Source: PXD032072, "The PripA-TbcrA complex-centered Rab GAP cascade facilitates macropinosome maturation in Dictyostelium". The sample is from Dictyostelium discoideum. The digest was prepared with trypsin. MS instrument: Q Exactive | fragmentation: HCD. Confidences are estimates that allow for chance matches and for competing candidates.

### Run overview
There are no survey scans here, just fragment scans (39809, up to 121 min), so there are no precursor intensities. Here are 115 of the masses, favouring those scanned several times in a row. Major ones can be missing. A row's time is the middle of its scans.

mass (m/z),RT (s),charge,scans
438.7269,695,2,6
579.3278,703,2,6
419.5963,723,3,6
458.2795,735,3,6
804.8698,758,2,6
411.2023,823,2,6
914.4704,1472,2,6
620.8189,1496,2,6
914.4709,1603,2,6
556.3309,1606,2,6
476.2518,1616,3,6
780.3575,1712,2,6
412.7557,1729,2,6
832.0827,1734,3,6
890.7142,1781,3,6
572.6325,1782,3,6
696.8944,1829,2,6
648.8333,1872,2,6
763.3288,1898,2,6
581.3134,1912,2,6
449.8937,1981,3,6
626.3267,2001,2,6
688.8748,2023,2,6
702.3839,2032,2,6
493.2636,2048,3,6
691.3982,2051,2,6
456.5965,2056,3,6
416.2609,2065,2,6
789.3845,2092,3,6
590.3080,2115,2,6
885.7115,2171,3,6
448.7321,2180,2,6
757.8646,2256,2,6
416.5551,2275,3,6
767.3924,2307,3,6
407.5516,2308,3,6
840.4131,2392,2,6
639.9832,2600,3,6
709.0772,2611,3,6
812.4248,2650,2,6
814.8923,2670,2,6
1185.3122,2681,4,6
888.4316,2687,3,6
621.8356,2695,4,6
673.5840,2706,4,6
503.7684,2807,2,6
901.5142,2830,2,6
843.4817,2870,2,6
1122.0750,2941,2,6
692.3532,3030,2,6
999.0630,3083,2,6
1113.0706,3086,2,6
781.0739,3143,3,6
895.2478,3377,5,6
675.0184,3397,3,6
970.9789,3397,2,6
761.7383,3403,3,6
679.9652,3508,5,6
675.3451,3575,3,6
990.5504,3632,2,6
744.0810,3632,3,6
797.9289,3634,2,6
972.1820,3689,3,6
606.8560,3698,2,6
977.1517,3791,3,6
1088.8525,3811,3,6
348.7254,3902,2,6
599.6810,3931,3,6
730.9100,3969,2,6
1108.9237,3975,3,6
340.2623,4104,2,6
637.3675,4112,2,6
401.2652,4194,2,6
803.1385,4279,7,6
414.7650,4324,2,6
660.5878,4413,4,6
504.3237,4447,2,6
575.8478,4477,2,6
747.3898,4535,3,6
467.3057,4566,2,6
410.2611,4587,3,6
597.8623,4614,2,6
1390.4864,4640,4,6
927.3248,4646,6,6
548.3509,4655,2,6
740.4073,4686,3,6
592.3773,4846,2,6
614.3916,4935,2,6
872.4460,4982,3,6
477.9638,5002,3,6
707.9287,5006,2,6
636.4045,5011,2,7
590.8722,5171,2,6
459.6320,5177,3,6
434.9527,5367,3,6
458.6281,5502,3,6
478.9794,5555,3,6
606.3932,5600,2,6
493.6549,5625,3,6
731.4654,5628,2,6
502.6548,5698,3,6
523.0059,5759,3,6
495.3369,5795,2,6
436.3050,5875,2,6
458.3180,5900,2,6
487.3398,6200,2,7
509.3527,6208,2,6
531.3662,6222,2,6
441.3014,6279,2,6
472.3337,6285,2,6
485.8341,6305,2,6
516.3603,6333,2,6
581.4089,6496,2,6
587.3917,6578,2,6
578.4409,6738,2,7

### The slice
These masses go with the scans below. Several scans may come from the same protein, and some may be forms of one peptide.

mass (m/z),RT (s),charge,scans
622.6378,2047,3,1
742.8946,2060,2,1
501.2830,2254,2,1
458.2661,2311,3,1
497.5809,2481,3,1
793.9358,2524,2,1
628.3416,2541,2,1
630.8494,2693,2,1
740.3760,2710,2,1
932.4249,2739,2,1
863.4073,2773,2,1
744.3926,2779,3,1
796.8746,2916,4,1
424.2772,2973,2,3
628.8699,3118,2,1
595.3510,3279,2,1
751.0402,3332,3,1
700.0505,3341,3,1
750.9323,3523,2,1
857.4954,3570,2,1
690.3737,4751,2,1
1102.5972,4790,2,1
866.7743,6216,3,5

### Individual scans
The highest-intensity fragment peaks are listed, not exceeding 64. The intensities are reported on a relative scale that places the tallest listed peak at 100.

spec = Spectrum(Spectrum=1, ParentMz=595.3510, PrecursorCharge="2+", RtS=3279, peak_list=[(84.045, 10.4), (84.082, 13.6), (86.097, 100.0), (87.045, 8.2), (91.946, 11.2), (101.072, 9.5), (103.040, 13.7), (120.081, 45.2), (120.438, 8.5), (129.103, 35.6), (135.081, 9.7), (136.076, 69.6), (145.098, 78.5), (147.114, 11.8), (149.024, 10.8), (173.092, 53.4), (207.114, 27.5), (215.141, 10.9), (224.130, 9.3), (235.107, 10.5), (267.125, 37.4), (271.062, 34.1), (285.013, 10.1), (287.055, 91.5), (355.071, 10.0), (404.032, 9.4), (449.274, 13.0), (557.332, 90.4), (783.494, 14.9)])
Fragment ions: y_1 +K at 147.114 | y_5 at 557.332 | y_7 +LI at 783.494 | b_2 +TA at 173.092 | y_1-18 at 129.103 | a_2 at 145.098 | int. SF-28 at 207.114 | int. SF at 235.107 | immonium E-18 at 84.045 | immonium K-17 at 84.082 | immonium L/I at 86.097 | immonium F at 120.081
Peptide call: TASFLIPALEK (confidence 0.60)
From: Probable ATP-dependent RNA helicase ddx6 (ddx6, Q54E49), if the peptide is right

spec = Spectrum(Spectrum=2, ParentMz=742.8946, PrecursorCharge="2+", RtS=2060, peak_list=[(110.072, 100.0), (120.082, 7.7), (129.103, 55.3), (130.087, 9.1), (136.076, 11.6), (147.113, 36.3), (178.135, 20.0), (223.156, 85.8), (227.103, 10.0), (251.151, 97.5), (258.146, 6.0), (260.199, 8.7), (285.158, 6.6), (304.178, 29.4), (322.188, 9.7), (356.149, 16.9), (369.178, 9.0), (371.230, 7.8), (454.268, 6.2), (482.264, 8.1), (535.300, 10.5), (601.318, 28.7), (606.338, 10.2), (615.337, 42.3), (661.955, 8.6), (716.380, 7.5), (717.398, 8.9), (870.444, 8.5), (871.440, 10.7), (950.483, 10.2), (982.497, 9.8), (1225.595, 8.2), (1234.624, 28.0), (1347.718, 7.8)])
Fragment ions: y_1 +K at 147.113 | y_2 +L at 260.199 | y_5 +PEE at 615.337 | y_6 +T at 716.380 | y_8 +AY at 950.483 | y_11 +ANV at 1234.624 | y_12 +L at 1347.718 | b_2 +HL at 251.151 | b_3 +A at 322.188 | b_5 +NV at 535.300 | b_6 +A at 606.338 | b_8 +YT at 870.444 | b_11 +PEE at 1225.595 | y_1-18 at 129.103 | y_1-17 at 130.087 | y_3-18 at 371.230 | b_3-18 at 304.178 | a_2 at 223.156 | int. PE at 227.103 | int. ANV at 285.158 | int. PEE at 356.149 | immonium H at 110.072 | immonium Y at 136.076
Peptide call: HLANVAYTPEELK (confidence 0.99)
From: Cytochrome c1, heme protein, mitochondrial (cyc1, Q54D07)

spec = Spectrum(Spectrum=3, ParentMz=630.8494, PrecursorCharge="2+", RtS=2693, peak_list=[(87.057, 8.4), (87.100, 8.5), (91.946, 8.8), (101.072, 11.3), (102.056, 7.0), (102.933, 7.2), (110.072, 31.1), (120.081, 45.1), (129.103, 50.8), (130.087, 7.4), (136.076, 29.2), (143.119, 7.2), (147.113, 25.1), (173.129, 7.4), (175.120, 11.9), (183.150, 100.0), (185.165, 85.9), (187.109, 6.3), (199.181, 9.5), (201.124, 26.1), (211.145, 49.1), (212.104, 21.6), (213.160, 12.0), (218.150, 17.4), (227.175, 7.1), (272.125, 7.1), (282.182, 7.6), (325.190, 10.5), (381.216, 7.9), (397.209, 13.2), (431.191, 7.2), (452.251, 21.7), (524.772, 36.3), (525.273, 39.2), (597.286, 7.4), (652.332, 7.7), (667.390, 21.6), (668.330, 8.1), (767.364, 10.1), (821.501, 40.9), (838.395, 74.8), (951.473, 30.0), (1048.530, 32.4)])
Fragment ions: y_1 +K at 147.113 | y_2 +A at 218.150 | y_3 +Y at 381.216 | y_4 +A at 452.251 | y_6 +AE at 652.332 | y_7 +D at 767.364 | y_8 +A at 838.395 | y_9 +L at 951.473 | y_10 +P at 1048.530 | y_10^2+ at 524.772 | b_2 +VI at 213.160 | y_1-18 at 129.103 | y_1-17 at 130.087 | y_2-17 at 201.124 | a_2 at 185.165 | int. IP-28 at 183.150 | int. IP at 211.145 | int. AEA at 272.125 | int. PLA at 282.182 | int. PLAD at 397.209 | int. PLADAE at 597.286 | immonium E at 102.056 | immonium Y at 136.076 | y_10^2+ isotope at 525.273
Peptide call: VIPLADAEAYAK (confidence 0.99)
From: Ras-related protein Rab-21 (rab21, P34142)

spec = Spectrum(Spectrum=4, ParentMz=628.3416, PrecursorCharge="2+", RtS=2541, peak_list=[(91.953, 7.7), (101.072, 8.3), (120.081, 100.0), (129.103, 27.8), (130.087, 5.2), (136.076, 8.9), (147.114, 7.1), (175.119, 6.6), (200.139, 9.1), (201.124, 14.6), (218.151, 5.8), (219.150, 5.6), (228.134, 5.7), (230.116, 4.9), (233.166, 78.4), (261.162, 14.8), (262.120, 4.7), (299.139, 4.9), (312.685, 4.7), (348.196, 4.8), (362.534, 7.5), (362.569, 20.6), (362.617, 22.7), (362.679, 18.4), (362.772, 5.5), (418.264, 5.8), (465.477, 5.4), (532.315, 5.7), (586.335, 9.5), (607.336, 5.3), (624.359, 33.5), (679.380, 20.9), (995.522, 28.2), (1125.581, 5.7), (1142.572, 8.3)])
Fragment ions: y_1 +K at 147.114 | y_2 +A at 218.151 | y_4 +SI at 418.264 | y_5 +N at 532.315 | y_6 +F at 679.380 | y_9 +STQ at 995.522 | b_2 +IF at 261.162 | b_3 +S at 348.196 | y_1-18 at 129.103 | y_1-17 at 130.087 | y_2-18 at 200.139 | y_2-17 at 201.124 | a_2 at 233.166 | int. TQ at 230.116 | int. FN at 262.120 | immonium Q at 101.072 | immonium F at 120.081
Peptide call: IFSTQFNSIAK (confidence 0.99)
From: GST N-terminal domain-containing protein (DDB_G0278999, Q54XF3)

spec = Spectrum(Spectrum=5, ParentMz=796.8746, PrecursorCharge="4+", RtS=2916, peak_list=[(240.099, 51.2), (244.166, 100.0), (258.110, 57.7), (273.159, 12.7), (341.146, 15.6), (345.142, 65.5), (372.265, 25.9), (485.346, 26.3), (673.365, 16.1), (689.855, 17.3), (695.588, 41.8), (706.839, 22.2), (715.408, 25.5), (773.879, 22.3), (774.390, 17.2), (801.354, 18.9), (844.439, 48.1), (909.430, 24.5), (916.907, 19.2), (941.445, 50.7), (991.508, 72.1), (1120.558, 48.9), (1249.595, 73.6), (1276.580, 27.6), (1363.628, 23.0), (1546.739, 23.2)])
Fragment ions: y_2 +PK at 244.166 | y_3 +K at 372.265 | y_4 +I at 485.346 | y_6 +DD at 715.408 | y_7 +E at 844.439 | y_8 +F at 991.508 | y_9 +E at 1120.558 | y_10 +E at 1249.595 | y_13 +PSI at 1546.739 | y_13^2+ at 773.879 | y_25^3+ at 941.445 | b_3-18 at 258.110 | b_4-18 at 345.142
Peptide call: SSTSPSSSTLDSKEDEPSIEEFEDDIKPK (confidence 0.90)
From: Small heat shock protein hspG8 (hspG8, Q550E9)

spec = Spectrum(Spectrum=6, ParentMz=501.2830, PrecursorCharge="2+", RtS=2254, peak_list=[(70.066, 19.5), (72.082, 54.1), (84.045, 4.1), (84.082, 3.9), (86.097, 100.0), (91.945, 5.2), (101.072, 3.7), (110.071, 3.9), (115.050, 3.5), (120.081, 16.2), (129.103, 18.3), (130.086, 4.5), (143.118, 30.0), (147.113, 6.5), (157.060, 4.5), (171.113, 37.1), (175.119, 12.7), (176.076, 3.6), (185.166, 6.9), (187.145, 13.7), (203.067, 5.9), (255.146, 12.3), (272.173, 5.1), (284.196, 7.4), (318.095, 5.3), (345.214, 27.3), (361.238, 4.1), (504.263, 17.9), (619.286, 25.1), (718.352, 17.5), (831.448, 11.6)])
Fragment ions: y_1 +R at 175.119 | y_2 +P at 272.173 | y_4 +TM at 504.263 | y_5 +D at 619.286 | y_6 +V at 718.352 | y_7 +L at 831.448 | b_2 +VA at 171.113 | b_3 +L at 284.196 | y_2-17 at 255.146 | a_2 at 143.118 | immonium P at 70.066 | immonium V at 72.082 | immonium L/I at 86.097
Peptide call: VALVDTMPR (confidence 0.90)
From: Flavin-dependent thymidylate synthase (thyA, P15808)

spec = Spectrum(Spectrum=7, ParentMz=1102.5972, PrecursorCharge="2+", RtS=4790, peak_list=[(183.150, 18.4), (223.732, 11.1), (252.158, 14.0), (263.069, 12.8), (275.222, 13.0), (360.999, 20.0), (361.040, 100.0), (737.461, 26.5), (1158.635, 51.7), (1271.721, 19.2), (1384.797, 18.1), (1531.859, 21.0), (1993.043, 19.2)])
Fragment ions: y_10 at 1158.635 | y_11 +I at 1271.721 | y_12 +I at 1384.797 | y_13 +F at 1531.859
Peptide call: LHDGYSFIIEKEVSALLNR (confidence 0.60)
From: Uncharacterized protein (DDB_G0293406, Q54BU7), if the peptide is right

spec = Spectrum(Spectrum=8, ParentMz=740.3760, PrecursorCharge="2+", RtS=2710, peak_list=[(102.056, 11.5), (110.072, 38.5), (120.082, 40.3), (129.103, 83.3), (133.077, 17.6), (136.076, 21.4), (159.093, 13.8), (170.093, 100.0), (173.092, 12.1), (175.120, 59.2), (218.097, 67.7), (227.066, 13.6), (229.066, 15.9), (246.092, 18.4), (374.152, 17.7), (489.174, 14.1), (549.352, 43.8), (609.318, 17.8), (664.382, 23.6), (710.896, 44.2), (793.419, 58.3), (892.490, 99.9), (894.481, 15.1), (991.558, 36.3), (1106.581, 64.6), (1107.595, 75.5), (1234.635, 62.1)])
Fragment ions: y_1 +R at 175.120 | y_4 +FKV at 549.352 | y_5 +D at 664.382 | y_6 +E at 793.419 | y_7 +V at 892.490 | y_8 +V at 991.558 | y_9 +D at 1106.581 | y_10 +Q at 1234.635 | b_2 +NM at 246.092 | b_3 +Q at 374.152 | b_4 +D at 489.174 | y_10-17^2+ at 609.318 | b_2-17 at 229.066 | a_2 at 218.097 | immonium E at 102.056 | immonium F at 120.082
Peptide call: NMQDVVEDFKVR (confidence 0.99)

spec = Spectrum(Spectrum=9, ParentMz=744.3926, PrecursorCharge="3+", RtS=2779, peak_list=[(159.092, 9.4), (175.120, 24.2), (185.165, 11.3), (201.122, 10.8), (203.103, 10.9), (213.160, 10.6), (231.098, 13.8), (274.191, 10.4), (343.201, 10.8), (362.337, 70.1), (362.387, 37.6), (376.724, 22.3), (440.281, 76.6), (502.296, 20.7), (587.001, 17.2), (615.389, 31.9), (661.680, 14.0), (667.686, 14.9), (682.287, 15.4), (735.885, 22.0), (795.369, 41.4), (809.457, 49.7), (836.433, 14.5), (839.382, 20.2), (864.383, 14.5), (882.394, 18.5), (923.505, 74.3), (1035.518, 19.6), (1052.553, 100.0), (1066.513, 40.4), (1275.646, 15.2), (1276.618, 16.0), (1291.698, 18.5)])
Fragment ions: y_1 +R at 175.120 | y_2 +V at 274.191 | y_4 +EV at 502.296 | y_5 +L at 615.389 | y_6^2+ +H at 376.724 | y_7 +G at 809.457 | y_8 +N at 923.505 | y_9 +E at 1052.553 | y_19^3+ at 667.686 | b_2 +TE at 231.098 | b_7 at 682.287 | b_8 +L at 795.369 | b_9 +S at 882.394 | b_11 +LA at 1066.513 | y_9-17 at 1035.518 | b_9-18 at 864.383 | a_2 at 203.103 | int. LS at 201.122
Peptide call: TEGGEHALSLAIENGHLEVVR (confidence 0.99)
From: Ankyrin repeat-containing protein (DDB_G0287929, Q54JN5)

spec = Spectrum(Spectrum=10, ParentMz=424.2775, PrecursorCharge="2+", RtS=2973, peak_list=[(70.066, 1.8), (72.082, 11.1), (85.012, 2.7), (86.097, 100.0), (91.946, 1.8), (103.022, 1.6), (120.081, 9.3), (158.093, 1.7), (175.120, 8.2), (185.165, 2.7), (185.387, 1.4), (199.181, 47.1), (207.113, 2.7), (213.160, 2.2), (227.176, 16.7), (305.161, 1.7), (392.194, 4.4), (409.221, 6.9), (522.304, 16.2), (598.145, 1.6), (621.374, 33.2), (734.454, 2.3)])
Fragment ions: y_1 +R at 175.120 | y_3 +FS at 409.221 | y_5 +IV at 621.374 | y_6 +L at 734.454 | b_2 +IL at 227.176 | y_1-17 at 158.093 | y_3-17 at 392.194 | a_2 at 199.181 | int. IV-28 at 185.165 | int. IV at 213.160 | immonium V at 72.082 | immonium L/I at 86.097 | immonium F at 120.081
Peptide call: ILIVFSR (confidence 0.85)
From: Arylamine N-acetyltransferase 6 (nat6, D8FSX1)

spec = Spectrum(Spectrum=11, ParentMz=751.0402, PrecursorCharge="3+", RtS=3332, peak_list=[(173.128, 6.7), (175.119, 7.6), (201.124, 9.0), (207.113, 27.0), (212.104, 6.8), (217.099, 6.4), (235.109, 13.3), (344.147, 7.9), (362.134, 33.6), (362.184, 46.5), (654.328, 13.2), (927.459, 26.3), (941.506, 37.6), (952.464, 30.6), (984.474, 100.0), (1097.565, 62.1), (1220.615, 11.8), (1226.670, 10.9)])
Fragment ions: y_1 +R at 175.119 | y_5 at 654.328 | y_8 +SSV at 927.459 | y_9 +G at 984.474 | y_10 +I at 1097.565 | y_17^2+ at 952.464 | b_2 +FS at 235.109 | b_2-18 at 217.099 | a_2 at 207.113 | int. SL-28 at 173.128 | int. SL at 201.124 | int. DVE at 344.147
Peptide call: FSLGDVEDYKIGSSVTQYSR (confidence 0.90)
From: G domain-containing protein (DDB_G0285485, Q54N59)

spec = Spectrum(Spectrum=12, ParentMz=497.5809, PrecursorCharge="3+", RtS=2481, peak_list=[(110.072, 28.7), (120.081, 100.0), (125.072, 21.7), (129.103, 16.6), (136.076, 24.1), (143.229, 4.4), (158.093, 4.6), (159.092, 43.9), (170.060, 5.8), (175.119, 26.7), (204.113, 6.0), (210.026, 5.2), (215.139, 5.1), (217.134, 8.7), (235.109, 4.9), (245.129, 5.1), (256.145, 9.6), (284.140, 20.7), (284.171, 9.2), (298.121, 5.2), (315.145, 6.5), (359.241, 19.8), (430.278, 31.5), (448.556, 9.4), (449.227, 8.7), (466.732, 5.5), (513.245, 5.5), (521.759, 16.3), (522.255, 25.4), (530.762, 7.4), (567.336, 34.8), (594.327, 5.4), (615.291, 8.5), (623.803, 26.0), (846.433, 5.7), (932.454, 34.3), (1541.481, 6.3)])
Fragment ions: y_1 +R at 175.119 | y_3 +AI at 359.241 | y_4 +A at 430.278 | y_5 +H at 567.336 | y_5^2+ at 284.171 | y_8 +SYD at 932.454 | y_8^2+ at 466.732 | y_9^2+ +Q at 530.762 | y_10^2+ +W at 623.803 | y_11^3+ +P at 448.556 | b_2 +FP at 245.129 | y_1-17 at 158.093 | y_9-18^2+ at 521.759 | y_9-17^2+ at 522.255 | y_10-17^2+ at 615.291 | a_2 at 217.134 | int. PW-28 at 256.145 | int. PW at 284.140 | int. WQ at 315.145 | immonium H at 110.072 | immonium F at 120.081 | immonium Y at 136.076 | immonium W at 159.092
Peptide call: FPWQSYDHAAIR (confidence 0.99)
From: Cytochrome c1, heme protein, mitochondrial (cyc1, Q54D07)

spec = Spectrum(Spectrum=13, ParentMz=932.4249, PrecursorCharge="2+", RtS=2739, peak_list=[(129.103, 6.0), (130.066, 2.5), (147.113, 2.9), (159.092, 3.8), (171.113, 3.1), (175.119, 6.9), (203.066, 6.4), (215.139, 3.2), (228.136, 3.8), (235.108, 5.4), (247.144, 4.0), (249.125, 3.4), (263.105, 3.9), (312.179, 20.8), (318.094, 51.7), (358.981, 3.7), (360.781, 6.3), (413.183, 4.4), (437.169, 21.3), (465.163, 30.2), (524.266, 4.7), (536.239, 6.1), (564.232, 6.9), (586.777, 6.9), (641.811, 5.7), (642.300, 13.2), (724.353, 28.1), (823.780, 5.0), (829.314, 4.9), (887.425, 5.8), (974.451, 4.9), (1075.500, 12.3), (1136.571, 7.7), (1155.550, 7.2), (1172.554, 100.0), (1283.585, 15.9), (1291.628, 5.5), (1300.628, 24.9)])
Fragment ions: y_1 +R at 175.119 | y_2 +H at 312.179 | y_5 +PWE at 724.353 | y_6 +Y at 887.425 | y_7 +S at 974.451 | y_8 +T at 1075.500 | y_9 +P at 1172.554 | y_9^2+ at 586.777 | b_2 +SD at 203.066 | b_3 +D at 318.094 | b_4 +F at 465.163 | b_5 +V at 564.232 | y_10-17 at 1283.585 | y_10-17^2+ at 642.300 | a_4 at 437.169 | a_5 at 536.239 | int. VQ at 228.136 | int. DF-28 at 235.108 | int. FV at 247.144 | int. DF at 263.105 | int. PWE at 413.183 | immonium W at 159.092
Peptide call: SDDFVQPTSYPWEHR (confidence 0.99)
From: Cytochrome c1, heme protein, mitochondrial (cyc1, Q54D07)

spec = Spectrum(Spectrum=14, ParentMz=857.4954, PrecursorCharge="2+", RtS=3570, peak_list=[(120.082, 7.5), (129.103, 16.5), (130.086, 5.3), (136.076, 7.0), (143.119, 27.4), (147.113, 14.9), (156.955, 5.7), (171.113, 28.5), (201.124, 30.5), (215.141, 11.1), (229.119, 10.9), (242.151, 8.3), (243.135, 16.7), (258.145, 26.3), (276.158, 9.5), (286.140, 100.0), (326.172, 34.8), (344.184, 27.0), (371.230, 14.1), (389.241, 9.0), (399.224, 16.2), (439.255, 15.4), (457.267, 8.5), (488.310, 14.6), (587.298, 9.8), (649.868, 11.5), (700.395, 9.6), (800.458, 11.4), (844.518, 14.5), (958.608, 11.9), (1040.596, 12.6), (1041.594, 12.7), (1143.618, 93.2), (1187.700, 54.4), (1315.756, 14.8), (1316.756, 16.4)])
Fragment ions: y_1 +K at 147.113 | y_2 +E at 276.158 | y_3 +I at 389.241 | y_4 +V at 488.310 | y_7 +DKI at 844.518 | y_10 +TEI at 1187.700 | y_11 +Q at 1315.756 | b_2 +GL at 171.113 | b_3 +D at 286.140 | b_4 +I at 399.224 | y_1-18 at 129.103 | y_1-17 at 130.086 | y_3-18 at 371.230 | y_11-17^2+ at 649.868 | a_2 at 143.119 | a_3 at 258.145 | int. LD-28 at 201.124 | int. EI-28 at 215.141 | int. LD at 229.119 | int. IQ at 242.151 | int. EI at 243.135 | int. TEI-18 at 326.172 | int. TEI at 344.184 | y_11 isotope at 1316.756
Peptide call: GLDIQTEIDKIVIEK (confidence 0.99)
From: Flavin-dependent thymidylate synthase (thyA, P15808)

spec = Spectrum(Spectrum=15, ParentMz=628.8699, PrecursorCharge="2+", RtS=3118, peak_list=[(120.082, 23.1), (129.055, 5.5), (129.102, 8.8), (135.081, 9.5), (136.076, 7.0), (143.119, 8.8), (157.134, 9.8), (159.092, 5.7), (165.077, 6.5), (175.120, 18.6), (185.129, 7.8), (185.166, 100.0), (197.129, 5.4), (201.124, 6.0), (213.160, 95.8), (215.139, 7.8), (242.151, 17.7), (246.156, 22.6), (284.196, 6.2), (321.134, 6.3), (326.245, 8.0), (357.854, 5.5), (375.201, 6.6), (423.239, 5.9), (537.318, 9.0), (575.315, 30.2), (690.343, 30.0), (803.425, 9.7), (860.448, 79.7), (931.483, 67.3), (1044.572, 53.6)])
Fragment ions: y_1 +R at 175.120 | y_2 +A at 246.156 | y_3 +E at 375.201 | y_5 +SI at 575.315 | y_6 +D at 690.343 | y_7 +L at 803.425 | y_8 +G at 860.448 | y_9 +A at 931.483 | y_10 +I at 1044.572 | b_2 +IV at 213.160 | b_3 +I at 326.245 | a_2 at 185.166 | int. IA-28 at 157.134 | int. IA at 185.129 | int. SI at 201.124 | int. IAG at 242.151 | int. VIA at 284.196
Peptide call: IVIAGLDSIEAR (confidence 0.99)
From: NEDD8-activating enzyme E1 catalytic subunit (uba3, Q54QG9)

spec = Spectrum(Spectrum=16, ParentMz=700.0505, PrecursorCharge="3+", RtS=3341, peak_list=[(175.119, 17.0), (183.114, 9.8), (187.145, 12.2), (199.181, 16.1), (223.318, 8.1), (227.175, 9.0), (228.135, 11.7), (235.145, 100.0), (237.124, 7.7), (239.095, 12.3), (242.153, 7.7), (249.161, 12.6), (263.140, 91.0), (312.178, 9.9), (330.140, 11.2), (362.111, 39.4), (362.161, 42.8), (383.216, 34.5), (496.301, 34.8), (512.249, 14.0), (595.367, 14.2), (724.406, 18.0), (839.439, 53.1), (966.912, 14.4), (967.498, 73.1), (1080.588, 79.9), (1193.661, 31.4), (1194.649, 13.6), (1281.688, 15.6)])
Fragment ions: y_1 +R at 175.119 | y_2 +H at 312.178 | y_3 +A at 383.216 | y_4 +L at 496.301 | y_5 +V at 595.367 | y_6 +E at 724.406 | y_7 +D at 839.439 | y_8 +Q at 967.498 | y_9 +L at 1080.588 | y_10 +I at 1193.661 | b_2 +VY at 263.140 | a_2 at 235.145 | int. II-28 at 199.181 | int. II at 227.175 | int. IN at 228.135 | int. NNT at 330.140
Peptide call: VYIINNTSILQDEVLAHR (confidence 0.99)
From: DNA-directed RNA polymerases I and III subunit rpac1 (polr1c, Q54SN4)

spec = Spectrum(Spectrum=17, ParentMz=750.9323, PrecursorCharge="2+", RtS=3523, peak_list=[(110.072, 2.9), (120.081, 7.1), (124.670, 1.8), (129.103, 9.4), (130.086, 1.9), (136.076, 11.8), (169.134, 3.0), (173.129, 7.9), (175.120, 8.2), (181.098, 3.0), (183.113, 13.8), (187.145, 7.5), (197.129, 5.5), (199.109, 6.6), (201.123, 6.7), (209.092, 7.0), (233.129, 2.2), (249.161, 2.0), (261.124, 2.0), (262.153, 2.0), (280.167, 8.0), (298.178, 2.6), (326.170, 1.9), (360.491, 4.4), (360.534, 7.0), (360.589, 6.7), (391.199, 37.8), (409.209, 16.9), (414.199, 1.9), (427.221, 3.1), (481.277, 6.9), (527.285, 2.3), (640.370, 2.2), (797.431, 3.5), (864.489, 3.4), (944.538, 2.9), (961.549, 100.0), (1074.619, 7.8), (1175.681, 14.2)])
Fragment ions: y_1 +R at 175.120 | y_7 at 864.489 | y_8 +P at 961.549 | y_8^2+ at 481.277 | y_9 +I at 1074.619 | y_10 +T at 1175.681 | b_3 +EPV at 326.170 | b_4 +T at 427.221 | y_8-17 at 944.538 | b_2-18 at 209.092 | b_4-18 at 409.209 | a_2 at 199.109 | a_3 at 298.178 | int. PV-28 at 169.134 | int. VT-28 at 173.129 | int. VT-18 at 183.113 | int. PV at 197.129 | int. VT at 201.123 | int. PTSQ at 414.199 | int. PTSQL at 527.285 | int. PTSQLI at 640.370 | immonium F at 120.081
Peptide call: EPVTIPTSQLIFR (confidence 0.90)
From: Enoyl-[acyl-carrier-protein] reductase, mitochondrial (mecr, Q54YT4)

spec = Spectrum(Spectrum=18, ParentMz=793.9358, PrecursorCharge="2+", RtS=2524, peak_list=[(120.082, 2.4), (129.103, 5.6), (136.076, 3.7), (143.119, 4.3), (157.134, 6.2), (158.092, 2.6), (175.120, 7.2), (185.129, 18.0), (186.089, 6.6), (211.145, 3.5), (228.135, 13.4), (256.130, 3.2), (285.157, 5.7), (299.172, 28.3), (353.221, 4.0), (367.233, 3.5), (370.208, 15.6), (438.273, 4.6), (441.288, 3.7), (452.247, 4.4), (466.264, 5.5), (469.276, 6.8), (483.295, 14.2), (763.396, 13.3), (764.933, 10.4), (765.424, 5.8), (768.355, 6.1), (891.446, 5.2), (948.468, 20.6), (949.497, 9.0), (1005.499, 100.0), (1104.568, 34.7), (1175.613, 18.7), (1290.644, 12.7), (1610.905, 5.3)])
Fragment ions: y_1 +R at 175.120 | y_7 at 763.396 | y_8 +Q at 891.446 | y_9 +G at 948.468 | y_10 +G at 1005.499 | y_11 +V at 1104.568 | y_12 +A at 1175.613 | b_2 +LA at 185.129 | b_5 +LNA at 483.295 | y_1-17 at 158.092 | b_5-17 at 466.264 | a_2 at 157.134 | int. NA at 186.089 | int. LN at 228.135 | int. NAV at 285.157 | int. ALN at 299.172 | int. ALNA at 370.208
Peptide call: LALNAVGGQSATELSR (confidence 0.99)
From: Enoyl-[acyl-carrier-protein] reductase, mitochondrial (mecr, Q54YT4)

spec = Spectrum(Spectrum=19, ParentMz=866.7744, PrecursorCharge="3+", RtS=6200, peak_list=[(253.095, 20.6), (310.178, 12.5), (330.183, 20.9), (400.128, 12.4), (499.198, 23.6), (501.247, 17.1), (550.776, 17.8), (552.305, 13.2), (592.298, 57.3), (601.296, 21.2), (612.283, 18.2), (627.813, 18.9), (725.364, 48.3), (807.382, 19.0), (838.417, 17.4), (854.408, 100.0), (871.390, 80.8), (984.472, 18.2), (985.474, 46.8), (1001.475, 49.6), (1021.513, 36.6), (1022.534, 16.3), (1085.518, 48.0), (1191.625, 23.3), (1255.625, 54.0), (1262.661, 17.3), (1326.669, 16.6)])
Fragment ions: no assignments
Peptide call: no peptide assigned

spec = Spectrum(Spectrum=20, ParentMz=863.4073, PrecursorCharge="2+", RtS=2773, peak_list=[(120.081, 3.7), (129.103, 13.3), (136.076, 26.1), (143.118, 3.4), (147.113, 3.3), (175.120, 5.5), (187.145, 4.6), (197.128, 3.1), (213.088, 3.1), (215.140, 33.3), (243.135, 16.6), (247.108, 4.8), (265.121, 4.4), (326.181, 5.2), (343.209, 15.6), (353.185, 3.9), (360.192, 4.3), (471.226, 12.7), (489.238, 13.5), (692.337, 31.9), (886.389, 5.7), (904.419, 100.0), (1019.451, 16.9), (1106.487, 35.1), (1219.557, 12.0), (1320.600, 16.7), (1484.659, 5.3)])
Fragment ions: y_1 +R at 175.120 | y_3 +PA at 343.209 | y_6 +YGE at 692.337 | y_8 +PD at 904.419 | y_9 +D at 1019.451 | y_10 +S at 1106.487 | y_11 +L at 1219.557 | y_12 +T at 1320.600 | b_2 +EL at 243.135 | y_3-17 at 326.181 | b_4-18 at 489.238 | a_2 at 215.140 | int. DP at 213.088 | int. YT-18 at 247.108 | int. YT at 265.121 | immonium Y at 136.076
Peptide call: ELYTLSDPDYGEPAR (confidence 0.99)
From: GST N-terminal domain-containing protein (DDB_G0278999, Q54XF3)

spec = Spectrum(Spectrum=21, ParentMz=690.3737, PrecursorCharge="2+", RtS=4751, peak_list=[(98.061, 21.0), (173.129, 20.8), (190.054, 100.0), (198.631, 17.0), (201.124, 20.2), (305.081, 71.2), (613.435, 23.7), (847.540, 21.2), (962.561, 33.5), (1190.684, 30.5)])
Fragment ions: y_5 at 613.435 | y_7 +YA at 847.540 | y_8 +D at 962.561 | y_10 +DL at 1190.684 | b_1 +[+42.0106]-M[+15.9949] at 190.054 | b_2 +D at 305.081
Peptide call: [+42.0106]-M[+15.9949]DLDYAIIVLR (confidence 0.99)
From: G domain-containing protein (DDB_G0285485, Q54N59)

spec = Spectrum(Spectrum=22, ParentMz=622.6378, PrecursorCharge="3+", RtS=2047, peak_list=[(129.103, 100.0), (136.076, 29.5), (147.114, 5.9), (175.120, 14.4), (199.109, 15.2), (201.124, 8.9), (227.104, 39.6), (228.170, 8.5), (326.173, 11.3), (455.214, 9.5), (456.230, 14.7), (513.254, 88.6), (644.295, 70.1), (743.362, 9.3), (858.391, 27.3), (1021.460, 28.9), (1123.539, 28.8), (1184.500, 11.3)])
Fragment ions: y_1 +R at 175.120 | y_4 +GSH at 456.230 | y_5 +G at 513.254 | y_6 +M at 644.295 | y_7 +V at 743.362 | y_8 +D at 858.391 | y_9 +Y at 1021.460 | y_10 +Y at 1184.500 | b_2 +VK at 228.170 | b_9 at 1123.539 | int. PE-28 at 199.109 | int. PE at 227.104 | int. PEV at 326.173 | int. PEVE at 455.214 | immonium Y at 136.076
Peptide call: VKPEVEYYDVMGGSHR (confidence 0.98)
From: Flavin-dependent thymidylate synthase (thyA, P15808)

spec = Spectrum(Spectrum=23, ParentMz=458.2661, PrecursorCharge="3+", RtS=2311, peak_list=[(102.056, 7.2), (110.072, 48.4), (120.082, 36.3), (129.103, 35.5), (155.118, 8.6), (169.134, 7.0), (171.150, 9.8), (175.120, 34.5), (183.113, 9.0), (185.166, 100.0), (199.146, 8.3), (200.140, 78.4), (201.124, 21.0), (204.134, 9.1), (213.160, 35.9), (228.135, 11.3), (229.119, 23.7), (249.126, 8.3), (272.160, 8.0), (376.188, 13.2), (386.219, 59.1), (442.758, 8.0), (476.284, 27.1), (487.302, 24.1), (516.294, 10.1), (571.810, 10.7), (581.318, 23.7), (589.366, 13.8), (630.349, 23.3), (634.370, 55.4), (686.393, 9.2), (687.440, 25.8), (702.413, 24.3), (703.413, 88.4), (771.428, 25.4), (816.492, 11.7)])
Fragment ions: y_4 at 487.302 | y_5 +F at 634.370 | y_6 +H at 771.428 | y_6^2+ at 386.219 | y_7^2+ +L at 442.758 | y_8^2+ +F at 516.294 | y_10^2+ +VE at 630.349 | b_2 +IV at 213.160 | y_1-18 at 129.103 | y_9-18^2+ at 571.810 | a_2 at 185.166 | int. VE-28 at 201.124 | int. VE at 229.119 | int. VEF at 376.188 | immonium E at 102.056 | immonium H at 110.072 | immonium F at 120.082
Peptide call: IVEFLHFSRPK (confidence 0.99)
From: Ankyrin repeat-containing protein (DDB_G0287929, Q54JN5)

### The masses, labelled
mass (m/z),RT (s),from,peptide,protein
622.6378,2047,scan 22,VKPEVEYYDVMGGSHR,thyA
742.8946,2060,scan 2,HLANVAYTPEELK,cyc1
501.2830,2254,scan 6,VALVDTMPR,thyA
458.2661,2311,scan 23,IVEFLHFSRPK,Ankyrin repeat-containing protein (Q54JN5)
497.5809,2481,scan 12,FPWQSYDHAAIR,cyc1
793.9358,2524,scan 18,LALNAVGGQSATELSR,mecr
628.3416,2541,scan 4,IFSTQFNSIAK,GST N-terminal domain-containing protein (Q54XF3)
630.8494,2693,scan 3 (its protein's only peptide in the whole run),VIPLADAEAYAK,rab21 (rests on one peptide)
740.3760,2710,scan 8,NMQDVVEDFKVR,-
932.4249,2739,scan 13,SDDFVQPTSYPWEHR,cyc1
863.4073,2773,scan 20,ELYTLSDPDYGEPAR,GST N-terminal domain-containing protein (Q54XF3)
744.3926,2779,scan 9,TEGGEHALSLAIENGHLEVVR,Ankyrin repeat-containing protein (Q54JN5)
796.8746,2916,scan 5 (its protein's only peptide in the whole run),SSTSPSSSTLDSKEDEPSIEEFEDDIKPK,hspG8 (rests on one peptide)
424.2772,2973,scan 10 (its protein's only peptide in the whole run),ILIVFSR,nat6 (rests on one peptide)
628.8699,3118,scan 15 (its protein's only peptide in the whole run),IVIAGLDSIEAR,uba3 (rests on one peptide)
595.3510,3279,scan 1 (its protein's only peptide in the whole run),TASFLIPALEK (uncertain),"ddx6, if the peptide is right (rests on one peptide)"
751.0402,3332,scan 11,FSLGDVEDYKIGSSVTQYSR,G domain-containing protein (Q54N59)
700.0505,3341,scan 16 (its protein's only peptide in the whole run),VYIINNTSILQDEVLAHR,polr1c (rests on one peptide)
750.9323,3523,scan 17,EPVTIPTSQLIFR,mecr
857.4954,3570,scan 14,GLDIQTEIDKIVIEK,thyA
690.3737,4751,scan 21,[+42.0106]-M[+15.9949]DLDYAIIVLR,G domain-containing protein (Q54N59)
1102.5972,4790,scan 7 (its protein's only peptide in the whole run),LHDGYSFIIEKEVSALLNR (uncertain),"Uncharacterized protein (Q54BU7), if the peptide is right (rests on one peptide)"
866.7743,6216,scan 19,unassigned,-

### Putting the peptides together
- Scans 2, 12 and 13: 3 peptides of Cytochrome c1, heme protein, mitochondrial (cyc1, Q54D07). These scans cover residues 37-63 and 86-98 of its 275 residues.
- Scans 4 and 20: 2 peptides of GST N-terminal domain-containing protein (DDB_G0278999, Q54XF3). These scans cover residues 83-97 and 122-132 of its 291 residues.
- Scans 6, 14 and 22: 3 peptides of Flavin-dependent thymidylate synthase (thyA, P15808). These scans cover residues 2-32 and 43-51 of its 303 residues.
- Scans 9 and 23: 2 peptides of Ankyrin repeat-containing protein (DDB_G0287929, Q54JN5). These scans cover residues 197-217 and 382-392 of its 458 residues.
- Scans 11 and 21: 2 peptides of G domain-containing protein (DDB_G0285485, Q54N59). These scans cover residues 1-11 and 176-195 of its 689 residues.
- Scans 17 and 18: 2 peptides of Enoyl-[acyl-carrier-protein] reductase, mitochondrial (mecr, Q54YT4). These scans cover residues 235-250 and 267-279 of its 350 residues.